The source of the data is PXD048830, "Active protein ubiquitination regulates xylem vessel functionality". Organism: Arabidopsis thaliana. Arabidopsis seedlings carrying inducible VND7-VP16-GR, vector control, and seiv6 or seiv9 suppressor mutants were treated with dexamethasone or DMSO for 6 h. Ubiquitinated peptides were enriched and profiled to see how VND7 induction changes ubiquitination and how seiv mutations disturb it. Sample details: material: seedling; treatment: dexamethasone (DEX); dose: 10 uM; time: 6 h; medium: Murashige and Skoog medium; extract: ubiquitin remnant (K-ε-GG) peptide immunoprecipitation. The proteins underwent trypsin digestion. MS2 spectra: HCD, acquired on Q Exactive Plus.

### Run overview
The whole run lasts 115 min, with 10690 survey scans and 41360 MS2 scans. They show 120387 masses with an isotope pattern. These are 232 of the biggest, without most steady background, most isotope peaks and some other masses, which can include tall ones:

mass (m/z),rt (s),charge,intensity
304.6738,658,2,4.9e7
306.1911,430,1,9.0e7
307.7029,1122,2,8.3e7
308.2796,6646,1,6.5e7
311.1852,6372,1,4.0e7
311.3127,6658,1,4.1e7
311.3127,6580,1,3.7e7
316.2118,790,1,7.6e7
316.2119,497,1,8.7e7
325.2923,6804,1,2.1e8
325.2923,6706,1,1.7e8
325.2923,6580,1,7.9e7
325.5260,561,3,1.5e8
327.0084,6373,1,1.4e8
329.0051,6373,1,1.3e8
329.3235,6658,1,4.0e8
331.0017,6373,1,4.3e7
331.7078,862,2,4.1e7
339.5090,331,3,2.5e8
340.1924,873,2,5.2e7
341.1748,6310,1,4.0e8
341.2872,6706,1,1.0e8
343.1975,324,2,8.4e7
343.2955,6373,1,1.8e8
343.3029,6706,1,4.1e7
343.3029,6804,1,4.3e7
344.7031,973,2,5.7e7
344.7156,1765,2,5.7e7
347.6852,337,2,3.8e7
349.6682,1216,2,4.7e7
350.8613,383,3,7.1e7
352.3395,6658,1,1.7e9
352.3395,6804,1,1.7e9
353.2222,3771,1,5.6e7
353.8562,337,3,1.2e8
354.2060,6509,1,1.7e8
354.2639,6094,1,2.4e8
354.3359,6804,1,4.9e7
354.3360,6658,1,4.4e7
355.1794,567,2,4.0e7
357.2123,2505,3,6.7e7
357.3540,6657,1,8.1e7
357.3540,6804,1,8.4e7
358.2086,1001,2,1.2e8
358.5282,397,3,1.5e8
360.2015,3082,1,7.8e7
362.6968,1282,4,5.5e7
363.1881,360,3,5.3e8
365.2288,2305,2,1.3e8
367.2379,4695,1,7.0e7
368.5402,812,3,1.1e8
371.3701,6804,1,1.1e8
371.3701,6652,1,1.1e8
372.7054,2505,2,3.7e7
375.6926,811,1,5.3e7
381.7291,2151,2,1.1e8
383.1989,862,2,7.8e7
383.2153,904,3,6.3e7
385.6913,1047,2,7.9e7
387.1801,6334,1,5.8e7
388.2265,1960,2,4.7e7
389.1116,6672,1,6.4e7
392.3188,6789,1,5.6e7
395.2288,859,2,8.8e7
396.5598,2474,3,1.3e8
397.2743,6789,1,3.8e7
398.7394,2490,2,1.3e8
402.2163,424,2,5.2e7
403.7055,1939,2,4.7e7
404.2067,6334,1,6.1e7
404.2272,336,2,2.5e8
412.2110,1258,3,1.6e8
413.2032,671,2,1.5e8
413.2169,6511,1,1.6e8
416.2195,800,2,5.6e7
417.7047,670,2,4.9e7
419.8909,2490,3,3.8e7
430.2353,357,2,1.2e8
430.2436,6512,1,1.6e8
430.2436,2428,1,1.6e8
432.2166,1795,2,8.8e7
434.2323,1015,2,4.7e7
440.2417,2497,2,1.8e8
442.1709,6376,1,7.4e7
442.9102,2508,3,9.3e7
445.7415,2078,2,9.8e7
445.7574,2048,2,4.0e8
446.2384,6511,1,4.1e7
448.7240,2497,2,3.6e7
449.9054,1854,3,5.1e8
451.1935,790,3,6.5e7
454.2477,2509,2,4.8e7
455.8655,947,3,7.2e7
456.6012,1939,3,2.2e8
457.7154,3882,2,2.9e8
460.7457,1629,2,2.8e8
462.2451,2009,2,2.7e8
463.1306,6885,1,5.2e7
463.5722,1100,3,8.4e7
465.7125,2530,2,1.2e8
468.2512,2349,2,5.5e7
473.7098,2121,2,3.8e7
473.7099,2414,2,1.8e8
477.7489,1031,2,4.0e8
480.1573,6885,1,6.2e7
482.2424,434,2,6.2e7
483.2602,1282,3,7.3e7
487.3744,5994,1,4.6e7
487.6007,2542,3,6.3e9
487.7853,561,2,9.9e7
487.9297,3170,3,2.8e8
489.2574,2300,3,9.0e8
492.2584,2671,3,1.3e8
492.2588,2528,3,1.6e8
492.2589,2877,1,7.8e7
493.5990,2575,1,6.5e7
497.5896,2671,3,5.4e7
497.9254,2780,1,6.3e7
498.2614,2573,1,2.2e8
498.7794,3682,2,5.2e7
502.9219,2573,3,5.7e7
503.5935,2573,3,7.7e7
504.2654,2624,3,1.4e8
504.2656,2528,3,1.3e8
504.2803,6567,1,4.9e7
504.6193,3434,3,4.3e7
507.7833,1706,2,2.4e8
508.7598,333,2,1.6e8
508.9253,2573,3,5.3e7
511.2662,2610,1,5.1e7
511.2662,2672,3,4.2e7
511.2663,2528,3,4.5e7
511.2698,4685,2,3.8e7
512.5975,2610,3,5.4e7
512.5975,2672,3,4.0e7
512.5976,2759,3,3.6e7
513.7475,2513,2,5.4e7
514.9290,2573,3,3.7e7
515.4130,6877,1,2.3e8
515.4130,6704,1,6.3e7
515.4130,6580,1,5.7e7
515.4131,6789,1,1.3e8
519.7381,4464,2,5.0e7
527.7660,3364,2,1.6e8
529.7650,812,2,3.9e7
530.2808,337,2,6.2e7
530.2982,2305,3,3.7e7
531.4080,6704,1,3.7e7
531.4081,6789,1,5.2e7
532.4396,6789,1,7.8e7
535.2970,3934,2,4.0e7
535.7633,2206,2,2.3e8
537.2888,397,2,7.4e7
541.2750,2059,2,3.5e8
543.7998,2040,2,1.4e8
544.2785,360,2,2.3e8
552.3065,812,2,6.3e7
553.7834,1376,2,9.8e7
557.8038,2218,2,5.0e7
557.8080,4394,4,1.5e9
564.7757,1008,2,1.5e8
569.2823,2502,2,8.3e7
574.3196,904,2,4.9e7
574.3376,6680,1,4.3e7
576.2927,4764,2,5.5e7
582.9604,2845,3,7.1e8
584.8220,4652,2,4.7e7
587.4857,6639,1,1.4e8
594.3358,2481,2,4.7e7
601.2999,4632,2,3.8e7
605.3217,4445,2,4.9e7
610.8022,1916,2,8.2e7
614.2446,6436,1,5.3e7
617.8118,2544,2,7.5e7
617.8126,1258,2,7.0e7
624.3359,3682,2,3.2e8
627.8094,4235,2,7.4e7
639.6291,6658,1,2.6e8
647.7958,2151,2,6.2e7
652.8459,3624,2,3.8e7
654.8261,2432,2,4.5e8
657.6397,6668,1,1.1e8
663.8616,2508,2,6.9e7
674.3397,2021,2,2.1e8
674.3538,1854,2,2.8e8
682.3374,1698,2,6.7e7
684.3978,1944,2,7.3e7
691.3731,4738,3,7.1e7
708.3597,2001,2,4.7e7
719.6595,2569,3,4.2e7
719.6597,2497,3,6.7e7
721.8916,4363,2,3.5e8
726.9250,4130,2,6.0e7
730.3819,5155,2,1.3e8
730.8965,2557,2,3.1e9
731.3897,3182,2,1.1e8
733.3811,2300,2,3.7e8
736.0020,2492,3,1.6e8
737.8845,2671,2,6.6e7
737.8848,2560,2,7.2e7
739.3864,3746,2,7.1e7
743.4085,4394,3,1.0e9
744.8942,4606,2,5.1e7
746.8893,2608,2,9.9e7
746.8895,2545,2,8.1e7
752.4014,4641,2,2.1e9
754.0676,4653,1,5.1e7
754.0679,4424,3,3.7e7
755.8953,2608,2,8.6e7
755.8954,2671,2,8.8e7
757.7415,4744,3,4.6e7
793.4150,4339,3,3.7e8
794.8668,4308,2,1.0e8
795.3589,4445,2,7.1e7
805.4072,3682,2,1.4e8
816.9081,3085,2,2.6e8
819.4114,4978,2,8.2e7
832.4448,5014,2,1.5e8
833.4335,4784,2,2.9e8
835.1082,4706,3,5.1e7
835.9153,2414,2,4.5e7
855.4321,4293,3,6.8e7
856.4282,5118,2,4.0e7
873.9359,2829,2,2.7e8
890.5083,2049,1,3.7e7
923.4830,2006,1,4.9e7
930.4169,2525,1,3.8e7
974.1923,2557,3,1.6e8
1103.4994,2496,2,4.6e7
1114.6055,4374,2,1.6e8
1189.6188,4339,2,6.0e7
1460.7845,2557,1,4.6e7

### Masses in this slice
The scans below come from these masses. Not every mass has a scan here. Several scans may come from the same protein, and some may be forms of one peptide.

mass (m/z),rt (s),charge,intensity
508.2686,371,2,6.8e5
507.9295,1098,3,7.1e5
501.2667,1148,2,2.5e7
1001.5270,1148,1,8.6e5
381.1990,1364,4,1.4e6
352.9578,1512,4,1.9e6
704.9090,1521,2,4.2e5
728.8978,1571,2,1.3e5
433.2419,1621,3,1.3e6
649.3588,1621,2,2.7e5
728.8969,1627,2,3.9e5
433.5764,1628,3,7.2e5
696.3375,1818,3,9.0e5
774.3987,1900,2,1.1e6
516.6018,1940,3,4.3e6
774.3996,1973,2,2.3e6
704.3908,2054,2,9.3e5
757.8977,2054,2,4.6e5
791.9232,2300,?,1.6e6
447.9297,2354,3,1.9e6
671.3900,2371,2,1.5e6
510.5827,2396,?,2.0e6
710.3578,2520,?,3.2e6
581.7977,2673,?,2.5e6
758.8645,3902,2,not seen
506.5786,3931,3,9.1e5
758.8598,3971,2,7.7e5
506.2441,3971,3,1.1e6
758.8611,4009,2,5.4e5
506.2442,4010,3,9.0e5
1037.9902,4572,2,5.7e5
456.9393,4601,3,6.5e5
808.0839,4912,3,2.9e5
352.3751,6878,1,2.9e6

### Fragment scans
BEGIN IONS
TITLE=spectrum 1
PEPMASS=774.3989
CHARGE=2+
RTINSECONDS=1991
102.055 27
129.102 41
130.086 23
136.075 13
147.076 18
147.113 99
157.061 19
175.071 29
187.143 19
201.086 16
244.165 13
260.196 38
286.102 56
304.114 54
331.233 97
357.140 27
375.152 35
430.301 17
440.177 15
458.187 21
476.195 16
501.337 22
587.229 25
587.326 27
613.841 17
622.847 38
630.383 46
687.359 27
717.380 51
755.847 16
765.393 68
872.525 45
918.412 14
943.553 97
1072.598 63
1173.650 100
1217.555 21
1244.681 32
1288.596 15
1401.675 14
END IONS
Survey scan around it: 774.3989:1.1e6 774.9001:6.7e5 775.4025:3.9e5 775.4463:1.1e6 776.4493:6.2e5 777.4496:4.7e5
Peptide: SSEATEAK(+114.04)EAVAIK
Chance of being right: 0.99
Next best: -
Source protein: hypothetical protein (AT9943_LOCUS759, A0A5S9TFP6)
What each peak is: {"102.06": "imm E", "129.10": "y1-H2O", "130.09": "y1-NH3", "147.08": "a2", "147.11": "y1", "157.06": "b2-H2O", "175.07": "b2", "201.09": "EA internal", "260.20": "y2", "286.10": "b3-H2O", "304.11": "b3", "331.23": "y3", "357.14": "b4-H2O", "375.15": "b4", "430.30": "y4", "458.19": "b5-H2O", "476.20": "b5", "501.34": "y5", "587.23": "b6-H2O", "587.33": "y10++", "613.84": "y11-H2O++", "622.85": "y11++", "630.38": "y6", "687.36": "y12++", "765.39": "precursor-H2O++", "872.53": "y7", "918.41": "b8", "943.55": "y8", "1072.60": "y9", "1173.65": "y10", "1217.56": "b11", "1244.68": "y11", "1288.60": "b12", "1401.68": "b13"}

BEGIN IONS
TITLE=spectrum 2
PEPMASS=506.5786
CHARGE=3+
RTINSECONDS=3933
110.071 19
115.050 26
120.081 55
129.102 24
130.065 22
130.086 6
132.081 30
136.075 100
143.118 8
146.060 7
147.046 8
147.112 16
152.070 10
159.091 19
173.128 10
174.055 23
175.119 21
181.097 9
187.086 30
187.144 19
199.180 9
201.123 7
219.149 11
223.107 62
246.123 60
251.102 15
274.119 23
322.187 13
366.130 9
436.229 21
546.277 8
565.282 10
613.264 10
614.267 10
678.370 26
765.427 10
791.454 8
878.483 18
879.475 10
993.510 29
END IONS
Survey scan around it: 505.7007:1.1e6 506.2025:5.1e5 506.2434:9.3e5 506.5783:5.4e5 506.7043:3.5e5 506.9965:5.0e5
Peptide: SWSYDSLK(+114.04)NFR with an M+1 precursor
Chance of being right: 0.99
Next best: -
Source protein: Bax inhibitor 1 (BI-1, Q9LD45)
What each peak is: {"120.08": "imm F", "136.08": "imm Y", "159.09": "imm W", "173.13": "SL-CO internal", "175.12": "y1", "201.12": "SL internal", "223.11": "SY-CO internal", "246.12": "a2", "251.10": "SY internal", "274.12": "b2", "322.19": "y2", "366.13": "SYD internal", "436.23": "y3", "678.37": "y4", "791.45": "y5", "878.48": "y6", "993.51": "y7"}

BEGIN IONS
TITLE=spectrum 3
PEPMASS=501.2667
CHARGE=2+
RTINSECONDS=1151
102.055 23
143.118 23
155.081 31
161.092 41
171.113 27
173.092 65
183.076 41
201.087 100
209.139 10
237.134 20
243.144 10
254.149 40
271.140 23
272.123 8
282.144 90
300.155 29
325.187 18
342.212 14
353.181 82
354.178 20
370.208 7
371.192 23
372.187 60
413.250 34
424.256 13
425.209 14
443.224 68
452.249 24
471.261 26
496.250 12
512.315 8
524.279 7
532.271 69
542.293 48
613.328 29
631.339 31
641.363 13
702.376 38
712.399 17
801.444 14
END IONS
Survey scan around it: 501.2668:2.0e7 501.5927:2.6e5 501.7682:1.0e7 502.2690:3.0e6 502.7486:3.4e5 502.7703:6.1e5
Peptide: EAVAVK(+114.04)EAA
Chance of being right: 0.99
Next best: -
Source protein: hypothetical protein (AT9943_LOCUS759, A0A5S9TFP6)
What each peak is: {"102.06": "a1", "143.12": "AV-CO internal", "161.09": "y2", "171.11": "AV internal", "173.09": "a2", "183.08": "b2-H2O", "201.09": "b2", "272.12": "y3-H2O", "282.14": "b3-H2O", "300.16": "b3", "342.21": "VK(+114.04) internal", "353.18": "b4-H2O", "354.18": "K(+114.04)E-H2O internal", "371.19": "b4", "372.19": "K(+114.04)E internal", "413.25": "AVK(+114.04) internal", "443.22": "K(+114.04)EA internal", "452.25": "b5-H2O", "512.32": "VAVK(+114.04) internal", "532.27": "y4", "542.29": "AVK(+114.04)E internal", "613.33": "y5-H2O", "631.34": "y5", "702.38": "y6", "712.40": "b6", "801.44": "y7"}

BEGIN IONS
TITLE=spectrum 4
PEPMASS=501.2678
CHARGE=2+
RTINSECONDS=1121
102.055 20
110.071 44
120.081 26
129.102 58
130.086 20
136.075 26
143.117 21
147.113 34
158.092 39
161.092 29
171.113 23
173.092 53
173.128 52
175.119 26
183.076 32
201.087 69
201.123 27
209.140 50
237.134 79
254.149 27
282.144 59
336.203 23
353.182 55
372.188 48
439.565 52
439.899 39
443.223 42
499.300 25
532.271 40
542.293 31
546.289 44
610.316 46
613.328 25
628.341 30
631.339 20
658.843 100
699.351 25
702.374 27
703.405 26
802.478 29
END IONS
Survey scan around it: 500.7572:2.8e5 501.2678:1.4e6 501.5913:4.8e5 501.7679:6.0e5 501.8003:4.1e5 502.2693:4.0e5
Same precursor as scan 3. Shared peaks include that scan's b2, y2, y4, y5 and y6.
Peptide: EAVAVK(+114.04)EAA
Chance of being right: 0.99
Next best: -
Source protein: hypothetical protein (AT9943_LOCUS759, A0A5S9TFP6)
What each peak is: {"102.06": "a1", "161.09": "y2", "173.09": "a2", "183.08": "b2-H2O", "201.09": "b2", "282.14": "b3-H2O", "353.18": "b4-H2O", "443.22": "K(+114.04)EA internal", "532.27": "y4", "542.29": "AVK(+114.04)E internal", "613.33": "y5-H2O", "631.34": "y5", "702.37": "y6"}

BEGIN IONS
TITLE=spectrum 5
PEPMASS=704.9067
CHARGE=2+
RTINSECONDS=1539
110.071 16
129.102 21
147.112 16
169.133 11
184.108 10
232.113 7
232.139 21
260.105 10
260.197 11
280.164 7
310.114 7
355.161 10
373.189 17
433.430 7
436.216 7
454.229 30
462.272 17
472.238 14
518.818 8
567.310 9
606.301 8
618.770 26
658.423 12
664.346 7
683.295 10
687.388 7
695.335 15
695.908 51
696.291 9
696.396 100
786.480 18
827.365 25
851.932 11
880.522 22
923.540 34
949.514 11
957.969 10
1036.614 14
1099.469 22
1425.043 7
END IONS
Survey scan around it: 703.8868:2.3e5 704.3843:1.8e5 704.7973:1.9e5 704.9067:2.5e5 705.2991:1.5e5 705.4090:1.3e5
Peptide: QMLIHQGK(+114.04)VLK
Chance of being right: 0.99
Next best: -
Source protein: Ubiquitin receptor RAD23d (RAD23D, Q84L30) (or a close relative)
What each peak is: {"110.07": "imm H", "129.10": "y1-H2O", "147.11": "y1", "232.11": "a2", "260.11": "b2", "260.20": "y2", "373.19": "b3", "462.27": "y7++", "518.82": "y8++", "606.30": "b5-NH3", "658.42": "y5", "696.40": "precursor-NH3++", "786.48": "y6", "923.54": "y7", "1036.61": "y8"}

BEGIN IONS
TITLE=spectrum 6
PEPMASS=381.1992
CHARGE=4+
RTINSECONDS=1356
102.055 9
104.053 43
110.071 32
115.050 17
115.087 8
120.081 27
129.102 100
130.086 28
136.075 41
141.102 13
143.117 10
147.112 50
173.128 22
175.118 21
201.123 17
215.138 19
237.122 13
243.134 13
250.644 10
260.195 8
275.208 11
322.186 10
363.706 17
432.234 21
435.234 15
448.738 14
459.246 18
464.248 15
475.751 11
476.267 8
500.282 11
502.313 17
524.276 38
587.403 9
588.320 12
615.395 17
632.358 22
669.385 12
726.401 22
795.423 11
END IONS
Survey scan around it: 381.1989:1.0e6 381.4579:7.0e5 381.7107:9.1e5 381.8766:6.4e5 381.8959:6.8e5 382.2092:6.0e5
Peptide: MNTKPSHGPIHFR
Chance of being right: 0.99
Next best: -
Source protein: Large ribosomal subunit protein uL13y (RPL13AB, Q9LRX8) (or a close relative)
What each peak is: {"104.05": "imm M", "110.07": "imm H", "120.08": "imm F", "175.12": "y1", "322.19": "y2", "363.71": "y6++", "432.23": "y7++", "459.25": "y3", "464.25": "y12+++", "475.75": "y8++", "524.28": "y9++", "588.32": "y10++", "669.39": "y5", "726.40": "y6"}

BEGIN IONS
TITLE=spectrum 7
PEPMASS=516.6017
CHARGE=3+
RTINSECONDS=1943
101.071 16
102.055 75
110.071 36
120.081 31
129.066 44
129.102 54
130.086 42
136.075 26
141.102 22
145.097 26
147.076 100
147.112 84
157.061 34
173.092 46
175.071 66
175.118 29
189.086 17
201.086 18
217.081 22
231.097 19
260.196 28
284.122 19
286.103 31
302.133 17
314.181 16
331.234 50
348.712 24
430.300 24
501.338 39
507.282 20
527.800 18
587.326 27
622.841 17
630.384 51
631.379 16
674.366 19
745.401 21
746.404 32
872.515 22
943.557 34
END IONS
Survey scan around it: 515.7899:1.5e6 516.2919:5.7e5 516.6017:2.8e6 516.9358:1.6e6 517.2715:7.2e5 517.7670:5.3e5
Same neutral mass as scan 1, in a different charge state. The peaks in common include that scan's y3, y4, y5, y6, y7, y8, y10++ and y11++.
Peptide: SSEATEAK(+114.04)EAVAIK
Chance of being right: 0.99
Next best: -
Source protein: hypothetical protein (AT9943_LOCUS759, A0A5S9TFP6)
What each peak is: {"102.06": "imm E", "129.10": "y1-H2O", "130.09": "y1-NH3", "145.10": "AT-CO internal", "147.08": "a2", "147.11": "y1", "157.06": "b2-H2O", "173.09": "AT internal", "175.07": "b2", "189.09": "SE-CO internal", "201.09": "EA internal", "217.08": "SE internal", "231.10": "TE internal", "260.20": "y2", "284.12": "EAT-H2O internal", "286.10": "b3-H2O", "302.13": "EAT internal", "314.18": "AK(+114.04) internal", "331.23": "y3", "430.30": "y4", "501.34": "y5", "527.80": "y9-H2O++", "587.33": "y10++", "622.84": "y11++", "630.38": "y6", "872.52": "y7", "943.56": "y8"}

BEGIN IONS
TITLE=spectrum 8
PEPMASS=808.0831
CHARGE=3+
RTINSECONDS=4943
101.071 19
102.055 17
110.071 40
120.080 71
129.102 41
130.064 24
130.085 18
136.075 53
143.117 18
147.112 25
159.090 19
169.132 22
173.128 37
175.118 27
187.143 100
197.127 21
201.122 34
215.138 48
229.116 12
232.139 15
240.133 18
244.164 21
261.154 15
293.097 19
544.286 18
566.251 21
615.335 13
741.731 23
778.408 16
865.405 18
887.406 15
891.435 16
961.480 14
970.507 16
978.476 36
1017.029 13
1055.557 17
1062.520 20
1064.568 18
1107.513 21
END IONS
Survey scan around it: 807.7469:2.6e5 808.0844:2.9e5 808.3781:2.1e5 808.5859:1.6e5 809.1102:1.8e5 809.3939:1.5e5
Peptide: TSPVFGNVVGSKFVFEETSFK(+114.04) with an M+2 precursor
Chance of being right: 0.25
Next best: GYGFITFRDYVSTVRALQNSK [0.15]; TSPVFGNVVGSK(+114.04)FVFEETSFK with an M+2 precursor [0.05]
Source protein: Myrosinase-binding protein 2 (MBP2, Q9M5W9) (or a close relative), if the peptide is right
What each peak is (best match): {"102.06": "imm E", "120.08": "imm F", "261.15": "y1"}

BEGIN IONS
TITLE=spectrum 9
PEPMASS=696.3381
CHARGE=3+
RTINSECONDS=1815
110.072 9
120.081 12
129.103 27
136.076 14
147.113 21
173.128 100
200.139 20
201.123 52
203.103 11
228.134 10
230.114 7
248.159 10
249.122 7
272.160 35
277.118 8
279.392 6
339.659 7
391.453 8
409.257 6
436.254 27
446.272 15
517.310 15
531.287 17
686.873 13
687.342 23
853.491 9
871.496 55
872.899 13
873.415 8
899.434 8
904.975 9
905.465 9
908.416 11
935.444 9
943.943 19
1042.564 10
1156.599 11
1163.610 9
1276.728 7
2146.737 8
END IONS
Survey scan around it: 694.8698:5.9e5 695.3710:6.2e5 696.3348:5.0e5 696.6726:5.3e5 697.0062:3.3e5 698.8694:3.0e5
Peptide: SLAASEDQENGNPGSLAGK(+114.04)K
Chance of being right: 0.90
Next best: -
Source protein: Ras-related protein RABA4a (RABA4A, Q9FJN8)
What each peak is: {"129.10": "y1-H2O", "147.11": "y1", "173.13": "a2", "201.12": "b2", "230.11": "AAS internal", "272.16": "b3", "436.25": "y8++", "446.27": "y3", "517.31": "y4", "853.49": "y8-H2O", "871.50": "y8", "872.90": "y16++", "899.43": "y17-H2O++", "908.42": "y17++", "935.44": "y18-NH3++", "943.94": "y18++", "1042.56": "y10", "1156.60": "y11"}

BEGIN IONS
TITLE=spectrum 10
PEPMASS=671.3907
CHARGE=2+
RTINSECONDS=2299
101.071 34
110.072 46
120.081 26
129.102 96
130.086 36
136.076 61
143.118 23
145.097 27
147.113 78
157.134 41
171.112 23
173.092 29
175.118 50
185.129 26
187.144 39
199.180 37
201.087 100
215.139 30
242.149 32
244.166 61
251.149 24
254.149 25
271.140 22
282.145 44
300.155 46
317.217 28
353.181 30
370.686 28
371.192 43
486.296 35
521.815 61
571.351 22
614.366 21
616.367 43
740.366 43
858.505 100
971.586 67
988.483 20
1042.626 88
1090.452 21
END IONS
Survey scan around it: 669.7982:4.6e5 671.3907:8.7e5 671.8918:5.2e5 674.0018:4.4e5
Peptide: EAVAIK(+114.04)EAVAVK
Chance of being right: 0.99
Next best: -
Source protein: hypothetical protein (AT9943_LOCUS759, A0A5S9TFP6)
What each peak is: {"129.10": "y1-H2O", "130.09": "y1-NH3", "143.12": "AV-CO internal", "147.11": "y1", "157.13": "AI-CO internal", "171.11": "AV internal", "173.09": "a2", "185.13": "AI internal", "201.09": "b2", "242.15": "AVA internal", "282.15": "b3-H2O", "300.16": "b3", "317.22": "y3", "353.18": "b4-H2O", "371.19": "b4", "486.30": "y8++", "521.82": "y9++", "571.35": "y10++", "616.37": "y6", "858.51": "y7", "971.59": "y8", "1042.63": "y9"}

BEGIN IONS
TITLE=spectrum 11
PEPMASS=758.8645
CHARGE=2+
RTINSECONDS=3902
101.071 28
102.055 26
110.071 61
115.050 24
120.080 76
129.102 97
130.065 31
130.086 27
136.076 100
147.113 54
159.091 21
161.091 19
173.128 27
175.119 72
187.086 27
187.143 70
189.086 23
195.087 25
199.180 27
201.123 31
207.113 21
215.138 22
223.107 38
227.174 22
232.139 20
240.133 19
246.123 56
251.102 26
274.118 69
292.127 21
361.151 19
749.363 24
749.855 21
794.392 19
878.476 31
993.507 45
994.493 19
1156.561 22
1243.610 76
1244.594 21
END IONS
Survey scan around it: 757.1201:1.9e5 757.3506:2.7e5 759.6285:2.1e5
Peptide: SWSYDSLK(+114.04)NFR
Chance of being right: 0.98
Next best: -
Source protein: Bax inhibitor 1 (BI-1, Q9LD45)
What each peak is: {"120.08": "imm F", "136.08": "imm Y", "159.09": "imm W", "173.13": "SL-CO internal", "175.12": "y1", "201.12": "SL internal", "223.11": "SY-CO internal", "246.12": "a2", "251.10": "SY internal", "274.12": "b2", "361.15": "b3", "749.86": "precursor-H2O++", "878.48": "y6", "993.51": "y7", "1156.56": "y8", "1243.61": "y9"}

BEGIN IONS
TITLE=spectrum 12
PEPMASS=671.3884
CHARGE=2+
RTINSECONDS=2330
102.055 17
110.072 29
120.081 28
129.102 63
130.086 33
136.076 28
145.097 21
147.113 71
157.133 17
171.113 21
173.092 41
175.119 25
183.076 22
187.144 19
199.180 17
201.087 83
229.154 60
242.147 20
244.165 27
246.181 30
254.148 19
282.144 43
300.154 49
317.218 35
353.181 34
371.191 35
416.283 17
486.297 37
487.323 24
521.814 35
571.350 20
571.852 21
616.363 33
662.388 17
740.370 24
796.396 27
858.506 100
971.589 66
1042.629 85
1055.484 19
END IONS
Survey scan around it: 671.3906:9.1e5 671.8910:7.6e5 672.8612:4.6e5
The same precursor as scan 10. The peaks in common include that scan's y3, y6, y7, y8, y8++, y9, y9++ and y10++.
Peptide: EAVAIK(+114.04)EAVAVK
Chance of being right: 0.99
Next best: -
Source protein: hypothetical protein (AT9943_LOCUS759, A0A5S9TFP6)
What each peak is: {"102.06": "a1", "129.10": "y1-H2O", "130.09": "y1-NH3", "147.11": "y1", "171.11": "AV internal", "173.09": "a2", "183.08": "b2-H2O", "201.09": "b2", "229.15": "y2-NH3", "242.15": "AVA internal", "246.18": "y2", "282.14": "b3-H2O", "300.15": "b3", "317.22": "y3", "353.18": "b4-H2O", "371.19": "b4", "416.28": "y4", "486.30": "y8++", "487.32": "y5", "521.81": "y9++", "571.35": "y10++", "571.85": "y10++ iso1", "616.36": "y6", "662.39": "precursor-H2O++", "858.51": "y7", "971.59": "y8", "1042.63": "y9"}

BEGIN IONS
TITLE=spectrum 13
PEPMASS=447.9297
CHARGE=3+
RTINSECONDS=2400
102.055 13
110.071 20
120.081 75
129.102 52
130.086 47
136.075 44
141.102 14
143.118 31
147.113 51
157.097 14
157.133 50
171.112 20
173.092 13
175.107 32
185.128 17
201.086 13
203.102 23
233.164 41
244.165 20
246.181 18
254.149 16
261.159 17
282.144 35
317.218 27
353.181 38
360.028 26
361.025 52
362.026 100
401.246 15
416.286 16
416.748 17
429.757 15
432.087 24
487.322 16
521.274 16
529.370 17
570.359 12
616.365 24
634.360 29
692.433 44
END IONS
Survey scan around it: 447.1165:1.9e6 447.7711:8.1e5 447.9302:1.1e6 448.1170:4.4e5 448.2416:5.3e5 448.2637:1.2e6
Same neutral mass as scan 10, in a different charge state, but 2 min later. The peaks in common include that scan's b2, y1, y3 and y6.
Peptide: EAVAIK(+114.04)EAVAVK
Chance of being right: 0.99
Next best: -
Source protein: hypothetical protein (AT9943_LOCUS759, A0A5S9TFP6)
What each peak is: {"102.06": "a1", "129.10": "y1-H2O", "130.09": "y1-NH3", "147.11": "y1", "173.09": "a2", "201.09": "b2", "244.17": "y5++", "246.18": "y2", "282.14": "b3-H2O", "317.22": "y3", "353.18": "b4-H2O", "416.29": "y4", "429.76": "y7++", "487.32": "y5", "616.37": "y6"}

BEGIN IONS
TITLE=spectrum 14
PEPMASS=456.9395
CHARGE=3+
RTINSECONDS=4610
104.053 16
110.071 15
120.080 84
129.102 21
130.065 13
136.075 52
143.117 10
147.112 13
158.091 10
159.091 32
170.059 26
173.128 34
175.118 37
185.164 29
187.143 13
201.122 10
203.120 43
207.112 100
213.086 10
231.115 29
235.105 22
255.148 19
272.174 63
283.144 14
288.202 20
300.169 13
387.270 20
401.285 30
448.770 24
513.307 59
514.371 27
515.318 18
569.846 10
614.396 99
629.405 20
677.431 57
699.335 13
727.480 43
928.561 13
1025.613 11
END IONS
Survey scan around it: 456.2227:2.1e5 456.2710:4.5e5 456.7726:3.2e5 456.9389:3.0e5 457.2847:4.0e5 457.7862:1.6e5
Peptide: MVIPDALK(+114.04)VLR
Chance of being right: 0.99
Next best: -
Source protein: Large ribosomal subunit protein uL13y (RPL13AB, Q9LRX8) (or a close relative)
What each peak is: {"104.05": "imm M", "158.09": "y1-NH3", "175.12": "y1", "203.12": "a2", "231.12": "b2", "288.20": "y2", "387.27": "y3", "513.31": "y8++", "569.85": "y9++", "629.41": "y4", "928.56": "y7", "1025.61": "y8"}

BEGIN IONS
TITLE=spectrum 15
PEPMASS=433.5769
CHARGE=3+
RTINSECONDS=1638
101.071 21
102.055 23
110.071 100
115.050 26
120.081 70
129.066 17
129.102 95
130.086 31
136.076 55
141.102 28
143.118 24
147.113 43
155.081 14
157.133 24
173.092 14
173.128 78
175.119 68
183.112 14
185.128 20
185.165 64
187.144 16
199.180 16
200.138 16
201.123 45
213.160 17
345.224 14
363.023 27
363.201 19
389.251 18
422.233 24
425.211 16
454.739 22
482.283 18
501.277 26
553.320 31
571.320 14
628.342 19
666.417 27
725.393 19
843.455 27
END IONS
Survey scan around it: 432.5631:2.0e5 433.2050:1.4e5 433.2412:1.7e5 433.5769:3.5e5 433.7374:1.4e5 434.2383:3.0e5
Peptide: LVGANPDEIK(+114.04)K with an M+1 precursor
Chance of being right: 0.80
Next best: -
Source protein: Thioredoxin-like protein CXXS1 (CXXS1, Q8LDI5), if the peptide is right
What each peak is: {"102.06": "imm E", "129.10": "y1-H2O", "130.09": "y1-NH3", "147.11": "y1", "185.17": "a2", "213.16": "b2", "389.25": "y2", "422.23": "y6++", "843.46": "y6"}

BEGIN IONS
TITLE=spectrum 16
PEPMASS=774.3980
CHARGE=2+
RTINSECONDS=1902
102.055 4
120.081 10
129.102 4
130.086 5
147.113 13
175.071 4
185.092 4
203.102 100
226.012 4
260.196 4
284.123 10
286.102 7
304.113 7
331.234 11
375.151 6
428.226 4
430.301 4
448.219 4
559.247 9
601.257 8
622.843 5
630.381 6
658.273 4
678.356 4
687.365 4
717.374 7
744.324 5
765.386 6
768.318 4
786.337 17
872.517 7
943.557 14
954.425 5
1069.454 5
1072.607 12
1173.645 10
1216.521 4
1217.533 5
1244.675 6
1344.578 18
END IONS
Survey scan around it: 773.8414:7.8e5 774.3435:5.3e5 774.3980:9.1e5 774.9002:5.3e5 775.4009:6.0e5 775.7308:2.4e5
The same precursor as scan 1. Shared peaks include scan 1's y6, y7, y8, y9, y10, y11, y11++ and y12++.
Peptide: SSEATEAK(+114.04)EAVAIK
Chance of being right: 0.99
Next best: -
Source protein: hypothetical protein (AT9943_LOCUS759, A0A5S9TFP6)
What each peak is: {"102.06": "imm E", "129.10": "y1-H2O", "130.09": "y1-NH3", "147.11": "y1", "175.07": "b2", "260.20": "y2", "286.10": "b3-H2O", "304.11": "b3", "331.23": "y3", "375.15": "b4", "430.30": "y4", "622.84": "y11++", "630.38": "y6", "658.27": "b7-H2O", "678.36": "y12-H2O++", "687.37": "y12++", "765.39": "precursor-H2O++", "872.52": "y7", "943.56": "y8", "1072.61": "y9", "1173.65": "y10", "1244.68": "y11"}

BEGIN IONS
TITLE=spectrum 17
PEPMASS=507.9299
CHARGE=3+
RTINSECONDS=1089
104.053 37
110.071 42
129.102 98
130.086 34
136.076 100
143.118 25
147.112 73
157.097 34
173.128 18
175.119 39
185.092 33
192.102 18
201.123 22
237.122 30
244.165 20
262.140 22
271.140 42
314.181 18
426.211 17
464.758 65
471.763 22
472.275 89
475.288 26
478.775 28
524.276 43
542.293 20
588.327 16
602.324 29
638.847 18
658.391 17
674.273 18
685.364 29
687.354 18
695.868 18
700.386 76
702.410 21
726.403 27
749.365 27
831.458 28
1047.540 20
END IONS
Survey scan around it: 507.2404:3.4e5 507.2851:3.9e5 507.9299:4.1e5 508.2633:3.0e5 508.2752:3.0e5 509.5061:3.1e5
The same neutral mass as scan 6, in a different charge state, but 4 min earlier. The peaks in common include scan 6's y1, y6, y9++ and y10++.
Peptide: MNTKPSHGPIHFR
Chance of being right: 0.99
Next best: -
Source protein: Large ribosomal subunit protein uL13y (RPL13AB, Q9LRX8) (or a close relative)
What each peak is: {"104.05": "imm M", "110.07": "imm H", "175.12": "y1", "524.28": "y9++", "588.33": "y10++", "638.85": "y11++", "687.35": "y12-NH3++", "695.87": "y12++", "726.40": "y6", "1047.54": "y9"}

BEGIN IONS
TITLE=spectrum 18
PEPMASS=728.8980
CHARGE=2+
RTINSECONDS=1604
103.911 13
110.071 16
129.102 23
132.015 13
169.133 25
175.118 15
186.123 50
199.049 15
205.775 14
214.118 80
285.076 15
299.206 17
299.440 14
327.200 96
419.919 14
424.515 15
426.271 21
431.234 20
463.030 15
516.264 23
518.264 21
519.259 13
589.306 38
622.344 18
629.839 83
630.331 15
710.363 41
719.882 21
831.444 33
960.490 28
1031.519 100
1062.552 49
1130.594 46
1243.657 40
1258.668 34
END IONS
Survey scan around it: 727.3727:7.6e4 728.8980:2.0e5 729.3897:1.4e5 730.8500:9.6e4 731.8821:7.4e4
Peptide: NVLVAEK(+114.04)ASANAR
Chance of being right: 0.99
Next best: -
Source protein: Nuclear cap-binding protein subunit 1 (ABH1, Q9SIU2)
What each peak is: {"175.12": "y1", "186.12": "a2", "214.12": "b2", "299.21": "a3", "327.20": "b3", "426.27": "b4", "431.23": "y4", "516.26": "y9++", "518.26": "y5", "589.31": "y6", "622.34": "y11++", "719.88": "precursor-H2O++", "831.44": "y7", "960.49": "y8", "1031.52": "y9", "1130.59": "y10", "1243.66": "y11"}

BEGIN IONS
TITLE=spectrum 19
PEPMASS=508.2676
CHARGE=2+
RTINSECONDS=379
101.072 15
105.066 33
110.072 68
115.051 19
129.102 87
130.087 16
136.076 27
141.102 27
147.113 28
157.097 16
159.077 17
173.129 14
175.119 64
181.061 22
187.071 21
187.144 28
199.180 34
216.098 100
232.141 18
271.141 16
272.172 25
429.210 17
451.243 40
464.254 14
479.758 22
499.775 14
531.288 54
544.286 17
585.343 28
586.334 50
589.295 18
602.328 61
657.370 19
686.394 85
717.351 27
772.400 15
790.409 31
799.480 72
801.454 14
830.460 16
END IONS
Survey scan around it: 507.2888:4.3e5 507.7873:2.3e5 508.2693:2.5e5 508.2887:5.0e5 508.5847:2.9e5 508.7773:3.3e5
Peptide: GGGK(+114.04)AGLADR
Chance of being right: 0.90
Next best: GGGK(+114.04)AGIADR [0.05]
Source protein: Protein METHYLENE BLUE SENSITIVITY 2 (MBS2, Q9FFD8) (or a close relative)
What each peak is (best match): {"115.05": "b2", "175.12": "y1", "451.24": "y8++", "479.76": "y9++", "531.29": "y5", "602.33": "y6"}

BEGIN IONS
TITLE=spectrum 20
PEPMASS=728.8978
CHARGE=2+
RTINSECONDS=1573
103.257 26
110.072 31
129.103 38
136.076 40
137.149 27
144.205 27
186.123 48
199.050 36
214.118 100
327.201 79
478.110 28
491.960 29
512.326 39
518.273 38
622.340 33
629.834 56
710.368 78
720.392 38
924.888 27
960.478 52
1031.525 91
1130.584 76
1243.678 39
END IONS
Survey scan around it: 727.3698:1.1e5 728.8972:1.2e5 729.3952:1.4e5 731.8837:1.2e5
Same precursor as scan 18. Shared peaks include that scan's b2, b3, y5, y8, y9, y10, y11 and y11++.
Peptide: NVLVAEK(+114.04)ASANAR
Chance of being right: 0.90
Next best: -
Source protein: Nuclear cap-binding protein subunit 1 (ABH1, Q9SIU2)
What each peak is: {"186.12": "a2", "214.12": "b2", "327.20": "b3", "518.27": "y5", "622.34": "y11++", "720.39": "precursor-NH3++", "960.48": "y8", "1031.53": "y9", "1130.58": "y10", "1243.68": "y11"}

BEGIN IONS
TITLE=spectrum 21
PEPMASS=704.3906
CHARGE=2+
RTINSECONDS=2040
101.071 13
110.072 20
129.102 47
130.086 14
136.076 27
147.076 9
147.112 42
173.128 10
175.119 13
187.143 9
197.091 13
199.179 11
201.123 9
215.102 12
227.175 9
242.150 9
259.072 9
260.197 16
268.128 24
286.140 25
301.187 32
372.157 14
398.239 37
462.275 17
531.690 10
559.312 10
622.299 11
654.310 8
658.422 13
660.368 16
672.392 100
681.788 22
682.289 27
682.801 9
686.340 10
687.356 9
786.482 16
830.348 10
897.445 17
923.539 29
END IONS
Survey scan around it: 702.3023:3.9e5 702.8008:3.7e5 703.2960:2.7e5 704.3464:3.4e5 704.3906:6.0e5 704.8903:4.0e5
Relative to scan 5, this peptide measures about 1.03 Da lighter. Shared peaks include scan 5's y1, y2, y5, y6, y7 and y7++. Moved by the same mass: that scan's b2 to 259.07, b3 to 372.16.
Peptide: (-17.03)-QM(+15.99)LIHQGK(+114.04)VLK
Chance of being right: 0.99
Next best: -
Source protein: Ubiquitin receptor RAD23d (RAD23D, Q84L30) (or a close relative)
What each peak is: {"101.07": "imm Q", "110.07": "imm H", "129.10": "y1-H2O", "130.09": "y1-NH3", "147.11": "y1", "259.07": "b2", "260.20": "y2", "372.16": "b3", "462.28": "y7++", "622.30": "b5", "658.42": "y5", "672.39": "precursor-CH4SO++", "786.48": "y6", "923.54": "y7"}

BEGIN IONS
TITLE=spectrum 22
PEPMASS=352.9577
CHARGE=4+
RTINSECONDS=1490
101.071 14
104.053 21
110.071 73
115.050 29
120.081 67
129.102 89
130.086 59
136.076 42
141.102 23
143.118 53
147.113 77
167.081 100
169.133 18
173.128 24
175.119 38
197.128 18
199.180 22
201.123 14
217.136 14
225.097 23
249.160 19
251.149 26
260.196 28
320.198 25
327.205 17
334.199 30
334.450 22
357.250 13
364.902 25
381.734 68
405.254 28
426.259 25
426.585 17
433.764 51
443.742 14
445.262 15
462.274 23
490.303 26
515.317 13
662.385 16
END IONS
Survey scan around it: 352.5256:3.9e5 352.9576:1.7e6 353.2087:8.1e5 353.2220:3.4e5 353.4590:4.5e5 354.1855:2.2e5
Same neutral mass as scan 5, at another charge. Recurring here: that scan's y1, y2 and y7++.
Peptide: QMLIHQGK(+114.04)VLK
Chance of being right: 0.90
Next best: -
Source protein: Ubiquitin receptor RAD23d (RAD23D, Q84L30) (or a close relative)
What each peak is: {"101.07": "a1", "104.05": "imm M", "110.07": "imm H", "129.10": "y1-H2O", "130.09": "y1-NH3", "147.11": "y1", "260.20": "y2", "462.27": "y7++"}

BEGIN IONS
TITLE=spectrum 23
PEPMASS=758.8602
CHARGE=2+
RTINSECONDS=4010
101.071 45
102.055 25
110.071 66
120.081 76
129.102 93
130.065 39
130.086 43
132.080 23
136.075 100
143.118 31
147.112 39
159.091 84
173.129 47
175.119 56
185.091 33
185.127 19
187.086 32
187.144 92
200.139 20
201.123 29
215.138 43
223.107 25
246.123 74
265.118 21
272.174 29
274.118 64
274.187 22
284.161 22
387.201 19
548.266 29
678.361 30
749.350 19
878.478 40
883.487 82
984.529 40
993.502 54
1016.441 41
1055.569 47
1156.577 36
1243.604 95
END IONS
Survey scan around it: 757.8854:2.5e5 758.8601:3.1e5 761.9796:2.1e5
Same precursor as scan 11, but 2 min later. The peaks in common include that scan's b2, y1, y6, y7, y8 and y9.
Peptide: SWSYDSLK(+114.04)NFR
Chance of being right: 0.99
Next best: -
Source protein: Bax inhibitor 1 (BI-1, Q9LD45)
What each peak is: {"120.08": "imm F", "136.08": "imm Y", "159.09": "imm W", "175.12": "y1", "246.12": "a2", "274.12": "b2", "678.36": "y4", "878.48": "y6", "993.50": "y7", "1156.58": "y8", "1243.60": "y9"}

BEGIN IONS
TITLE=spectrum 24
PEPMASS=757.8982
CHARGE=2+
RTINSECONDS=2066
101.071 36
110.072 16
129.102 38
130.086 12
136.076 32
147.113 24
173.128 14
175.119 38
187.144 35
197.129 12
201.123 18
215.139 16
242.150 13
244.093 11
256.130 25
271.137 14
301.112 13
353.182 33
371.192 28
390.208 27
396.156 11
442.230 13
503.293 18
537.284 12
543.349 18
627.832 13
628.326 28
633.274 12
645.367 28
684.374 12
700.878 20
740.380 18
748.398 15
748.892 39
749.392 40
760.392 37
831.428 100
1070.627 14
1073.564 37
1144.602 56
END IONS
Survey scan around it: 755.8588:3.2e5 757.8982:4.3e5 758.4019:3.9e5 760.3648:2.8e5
Peptide: ELQAK(+114.04)ADAALTNR
Chance of being right: 0.99
Next best: -
Source protein: Protein METHYLENE BLUE SENSITIVITY 2 (MBS2, Q9FFD8)
What each peak is: {"101.07": "imm Q", "175.12": "y1", "215.14": "a2", "242.15": "LQ internal", "353.18": "b3-H2O", "371.19": "b3", "390.21": "y3", "442.23": "b4", "503.29": "y4", "537.28": "y9++", "627.83": "y11-H2O++", "628.33": "y11-NH3++", "645.37": "y6", "684.37": "b5", "748.89": "precursor-H2O++", "749.39": "precursor-NH3++", "760.39": "y7", "831.43": "y8", "1073.56": "y9", "1144.60": "y10"}

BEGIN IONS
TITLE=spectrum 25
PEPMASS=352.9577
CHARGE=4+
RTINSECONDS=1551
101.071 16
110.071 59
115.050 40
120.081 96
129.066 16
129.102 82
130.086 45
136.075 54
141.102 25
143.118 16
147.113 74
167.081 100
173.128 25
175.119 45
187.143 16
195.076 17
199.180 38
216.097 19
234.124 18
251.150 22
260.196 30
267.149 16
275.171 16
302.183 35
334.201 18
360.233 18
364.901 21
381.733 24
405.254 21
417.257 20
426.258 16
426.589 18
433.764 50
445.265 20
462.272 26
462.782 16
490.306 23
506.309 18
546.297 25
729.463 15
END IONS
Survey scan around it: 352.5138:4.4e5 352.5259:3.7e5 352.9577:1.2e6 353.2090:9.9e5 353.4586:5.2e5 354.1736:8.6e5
The same precursor as scan 22. Recurring here: that scan's y1, y2 and y7++.
Peptide: QMLIHQGK(+114.04)VLK
Chance of being right: 0.90
Next best: -
Source protein: Ubiquitin receptor RAD23d (RAD23D, Q84L30) (or a close relative)
What each peak is: {"101.07": "a1", "110.07": "imm H", "129.10": "y1-H2O", "130.09": "y1-NH3", "147.11": "y1", "260.20": "y2", "462.27": "y7++"}

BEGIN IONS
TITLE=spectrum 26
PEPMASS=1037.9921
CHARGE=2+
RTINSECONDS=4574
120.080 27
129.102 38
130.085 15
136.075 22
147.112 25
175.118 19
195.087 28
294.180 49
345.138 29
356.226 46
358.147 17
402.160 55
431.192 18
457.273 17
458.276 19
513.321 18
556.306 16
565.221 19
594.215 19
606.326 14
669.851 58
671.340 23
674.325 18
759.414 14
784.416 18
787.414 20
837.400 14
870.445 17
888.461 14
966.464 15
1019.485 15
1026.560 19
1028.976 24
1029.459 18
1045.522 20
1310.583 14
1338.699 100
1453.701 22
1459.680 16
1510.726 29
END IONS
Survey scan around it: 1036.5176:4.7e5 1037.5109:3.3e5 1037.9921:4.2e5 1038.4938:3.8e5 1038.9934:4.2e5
Peptide: (+42.01)-TSGGGYGDPSQK(+114.04)IDYVFK
Chance of being right: 0.99
Next best: -
Source protein: Ras-related protein RABA4a (RABA4A, Q9FJN8)
What each peak is: {"120.08": "imm F", "129.10": "y1-H2O", "130.09": "y1-NH3", "136.08": "imm Y", "147.11": "y1", "294.18": "y2", "345.14": "b4", "356.23": "K(+114.04)I internal", "402.16": "b5", "556.31": "y4", "565.22": "b6", "669.85": "y10++", "671.34": "y5", "784.42": "y6", "837.40": "y13++", "966.46": "y17++", "1026.56": "y7", "1028.98": "precursor-H2O++", "1029.46": "precursor-NH3++", "1338.70": "y10", "1453.70": "y11", "1510.73": "y12"}

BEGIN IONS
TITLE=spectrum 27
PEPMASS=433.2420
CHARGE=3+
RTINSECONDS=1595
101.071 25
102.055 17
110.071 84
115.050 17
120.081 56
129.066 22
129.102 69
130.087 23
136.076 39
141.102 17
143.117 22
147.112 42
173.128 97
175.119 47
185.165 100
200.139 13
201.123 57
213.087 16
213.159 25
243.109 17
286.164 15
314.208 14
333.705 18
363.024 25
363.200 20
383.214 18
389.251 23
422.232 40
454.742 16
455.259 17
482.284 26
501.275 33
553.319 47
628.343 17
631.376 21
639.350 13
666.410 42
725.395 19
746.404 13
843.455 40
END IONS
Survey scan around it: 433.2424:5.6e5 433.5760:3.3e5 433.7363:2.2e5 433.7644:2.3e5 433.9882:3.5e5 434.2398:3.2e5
Peptide: LVGANPDEIK(+114.04)K
Chance of being right: 0.99
Next best: -
Source protein: Thioredoxin-like protein CXXS1 (CXXS1, Q8LDI5)
What each peak is: {"102.06": "imm E", "129.10": "y1-H2O", "130.09": "y1-NH3", "147.11": "y1", "185.17": "a2", "213.16": "b2", "243.11": "GAN internal", "389.25": "y2", "422.23": "y6++", "455.26": "b5", "631.38": "y4", "746.40": "y5", "843.46": "y6"}

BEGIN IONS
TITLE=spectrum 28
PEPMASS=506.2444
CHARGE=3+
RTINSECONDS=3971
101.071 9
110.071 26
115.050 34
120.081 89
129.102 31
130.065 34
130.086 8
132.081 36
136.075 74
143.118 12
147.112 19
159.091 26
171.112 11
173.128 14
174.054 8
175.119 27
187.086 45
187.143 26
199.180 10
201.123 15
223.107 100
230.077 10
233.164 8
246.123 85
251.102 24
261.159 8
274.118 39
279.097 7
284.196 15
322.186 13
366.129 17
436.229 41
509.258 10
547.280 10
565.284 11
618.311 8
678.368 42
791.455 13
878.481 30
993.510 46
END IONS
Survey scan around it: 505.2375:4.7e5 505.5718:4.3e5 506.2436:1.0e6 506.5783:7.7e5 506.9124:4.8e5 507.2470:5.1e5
The same neutral mass as scan 11, at another charge. Shared peaks include scan 11's b2, y1, y6 and y7.
Peptide: SWSYDSLK(+114.04)NFR
Chance of being right: 0.99
Next best: -
Source protein: Bax inhibitor 1 (BI-1, Q9LD45)
What each peak is: {"120.08": "imm F", "136.08": "imm Y", "159.09": "imm W", "173.13": "SL-CO internal", "175.12": "y1", "201.12": "SL internal", "223.11": "SY-CO internal", "246.12": "a2", "251.10": "SY internal", "274.12": "b2", "279.10": "YD internal", "322.19": "y2", "366.13": "SYD internal", "436.23": "y3", "678.37": "y4", "791.46": "y5", "878.48": "y6", "993.51": "y7"}

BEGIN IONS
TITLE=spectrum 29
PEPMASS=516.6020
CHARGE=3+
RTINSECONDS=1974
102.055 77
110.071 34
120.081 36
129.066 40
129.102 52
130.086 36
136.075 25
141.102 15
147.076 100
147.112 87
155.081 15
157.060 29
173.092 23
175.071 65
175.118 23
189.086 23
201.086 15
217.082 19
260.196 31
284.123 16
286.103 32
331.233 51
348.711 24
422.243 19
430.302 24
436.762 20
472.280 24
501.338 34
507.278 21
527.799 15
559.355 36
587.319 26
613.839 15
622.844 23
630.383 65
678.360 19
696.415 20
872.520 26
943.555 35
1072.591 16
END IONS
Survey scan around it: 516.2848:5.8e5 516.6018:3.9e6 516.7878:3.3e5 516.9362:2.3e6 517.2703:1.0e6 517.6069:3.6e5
Same precursor as scan 7. Shared peaks include that scan's y2, y3, y4, y5, y6, y7, y8 and y11++.
Peptide: SSEATEAK(+114.04)EAVAIK
Chance of being right: 0.99
Next best: -
Source protein: hypothetical protein (AT9943_LOCUS759, A0A5S9TFP6)
What each peak is: {"102.06": "imm E", "129.10": "y1-H2O", "130.09": "y1-NH3", "147.08": "a2", "147.11": "y1", "155.08": "AT-H2O internal", "157.06": "b2-H2O", "173.09": "AT internal", "175.07": "b2", "189.09": "SE-CO internal", "201.09": "EA internal", "217.08": "SE internal", "260.20": "y2", "286.10": "b3-H2O", "331.23": "y3", "430.30": "y4", "436.76": "y7++", "472.28": "y8++", "501.34": "y5", "527.80": "y9-H2O++", "613.84": "y11-H2O++", "622.84": "y11++", "630.38": "y6", "678.36": "y12-H2O++", "872.52": "y7", "943.56": "y8", "1072.59": "y9"}

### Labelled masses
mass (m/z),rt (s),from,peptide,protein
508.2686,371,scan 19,GGGK(+114.04)AGLADR,MBS2 (or a close relative)
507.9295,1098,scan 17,MNTKPSHGPIHFR,RPL13AB (or a close relative)
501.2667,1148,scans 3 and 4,EAVAVK(+114.04)EAA,hypothetical protein (A0A5S9TFP6)
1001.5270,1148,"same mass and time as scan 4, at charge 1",EAVAVK(+114.04)EAA,hypothetical protein (A0A5S9TFP6)
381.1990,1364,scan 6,MNTKPSHGPIHFR,RPL13AB (or a close relative)
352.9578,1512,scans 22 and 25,QMLIHQGK(+114.04)VLK,RAD23D (or a close relative)
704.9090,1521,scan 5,QMLIHQGK(+114.04)VLK,RAD23D (or a close relative)
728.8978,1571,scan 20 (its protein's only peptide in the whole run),NVLVAEK(+114.04)ASANAR,ABH1 (rests on one peptide)
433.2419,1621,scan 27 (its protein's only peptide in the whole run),LVGANPDEIK(+114.04)K,CXXS1 (rests on one peptide)
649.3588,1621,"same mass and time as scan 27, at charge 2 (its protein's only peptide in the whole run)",LVGANPDEIK(+114.04)K,CXXS1 (rests on one peptide)
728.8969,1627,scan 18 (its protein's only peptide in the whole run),NVLVAEK(+114.04)ASANAR,ABH1 (rests on one peptide)
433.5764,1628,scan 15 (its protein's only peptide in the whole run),LVGANPDEIK(+114.04)K with an M+1 precursor (uncertain),"CXXS1, if the peptide is right (rests on one peptide)"
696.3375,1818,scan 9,SLAASEDQENGNPGSLAGK(+114.04)K,RABA4A
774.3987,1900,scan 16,SSEATEAK(+114.04)EAVAIK,hypothetical protein (A0A5S9TFP6)
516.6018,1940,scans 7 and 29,SSEATEAK(+114.04)EAVAIK,hypothetical protein (A0A5S9TFP6)
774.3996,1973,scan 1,SSEATEAK(+114.04)EAVAIK,hypothetical protein (A0A5S9TFP6)
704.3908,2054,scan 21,(-17.03)-QM(+15.99)LIHQGK(+114.04)VLK,RAD23D (or a close relative)
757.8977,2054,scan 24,ELQAK(+114.04)ADAALTNR,MBS2
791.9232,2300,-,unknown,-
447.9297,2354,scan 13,EAVAIK(+114.04)EAVAVK,hypothetical protein (A0A5S9TFP6)
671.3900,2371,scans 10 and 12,EAVAIK(+114.04)EAVAVK,hypothetical protein (A0A5S9TFP6)
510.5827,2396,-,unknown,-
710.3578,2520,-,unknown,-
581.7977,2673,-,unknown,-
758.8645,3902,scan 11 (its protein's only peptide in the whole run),SWSYDSLK(+114.04)NFR,BI-1 (rests on one peptide)
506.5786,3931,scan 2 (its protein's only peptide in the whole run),SWSYDSLK(+114.04)NFR with an M+1 precursor,BI-1 (rests on one peptide)
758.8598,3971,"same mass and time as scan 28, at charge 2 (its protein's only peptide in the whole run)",SWSYDSLK(+114.04)NFR,BI-1 (rests on one peptide)
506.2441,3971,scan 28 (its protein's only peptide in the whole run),SWSYDSLK(+114.04)NFR,BI-1 (rests on one peptide)
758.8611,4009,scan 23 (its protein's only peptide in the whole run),SWSYDSLK(+114.04)NFR,BI-1 (rests on one peptide)
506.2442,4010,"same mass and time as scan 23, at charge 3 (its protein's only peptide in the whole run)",SWSYDSLK(+114.04)NFR,BI-1 (rests on one peptide)
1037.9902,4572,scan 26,(+42.01)-TSGGGYGDPSQK(+114.04)IDYVFK,RABA4A
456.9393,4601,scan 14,MVIPDALK(+114.04)VLR,RPL13AB (or a close relative)
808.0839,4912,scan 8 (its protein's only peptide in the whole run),TSPVFGNVVGSKFVFEETSFK(+114.04) with an M+2 precursor (only a guess),"MBP2 (or a close relative), if the peptide is right (rests on one peptide)"
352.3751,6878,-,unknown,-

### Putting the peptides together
- Scans 1, 3, 4, 7, 10, 12, 13, 16 and 29: 3 peptides of hypothetical protein (AT9943_LOCUS759, A0A5S9TFP6). These scans cover residues 158-180 of its 180 residues.
- Scans 6, 14 and 17: 2 peptides of Large ribosomal subunit protein uL13y (RPL13AB, Q9LRX8). These scans cover residues 67-79 and 123-133 of its 206 residues. Each could also come from a close relative.
- Scans 9 and 26: 2 peptides of Ras-related protein RABA4a (RABA4A, Q9FJN8). These scans cover residues 2-19 and 186-205 of its 226 residues.
- Scans 19 and 24: 2 peptides of Protein METHYLENE BLUE SENSITIVITY 2 (MBS2, Q9FFD8). These scans cover residues 14-36 of its 104 residues. 1 of the peptides could also come from a close relative.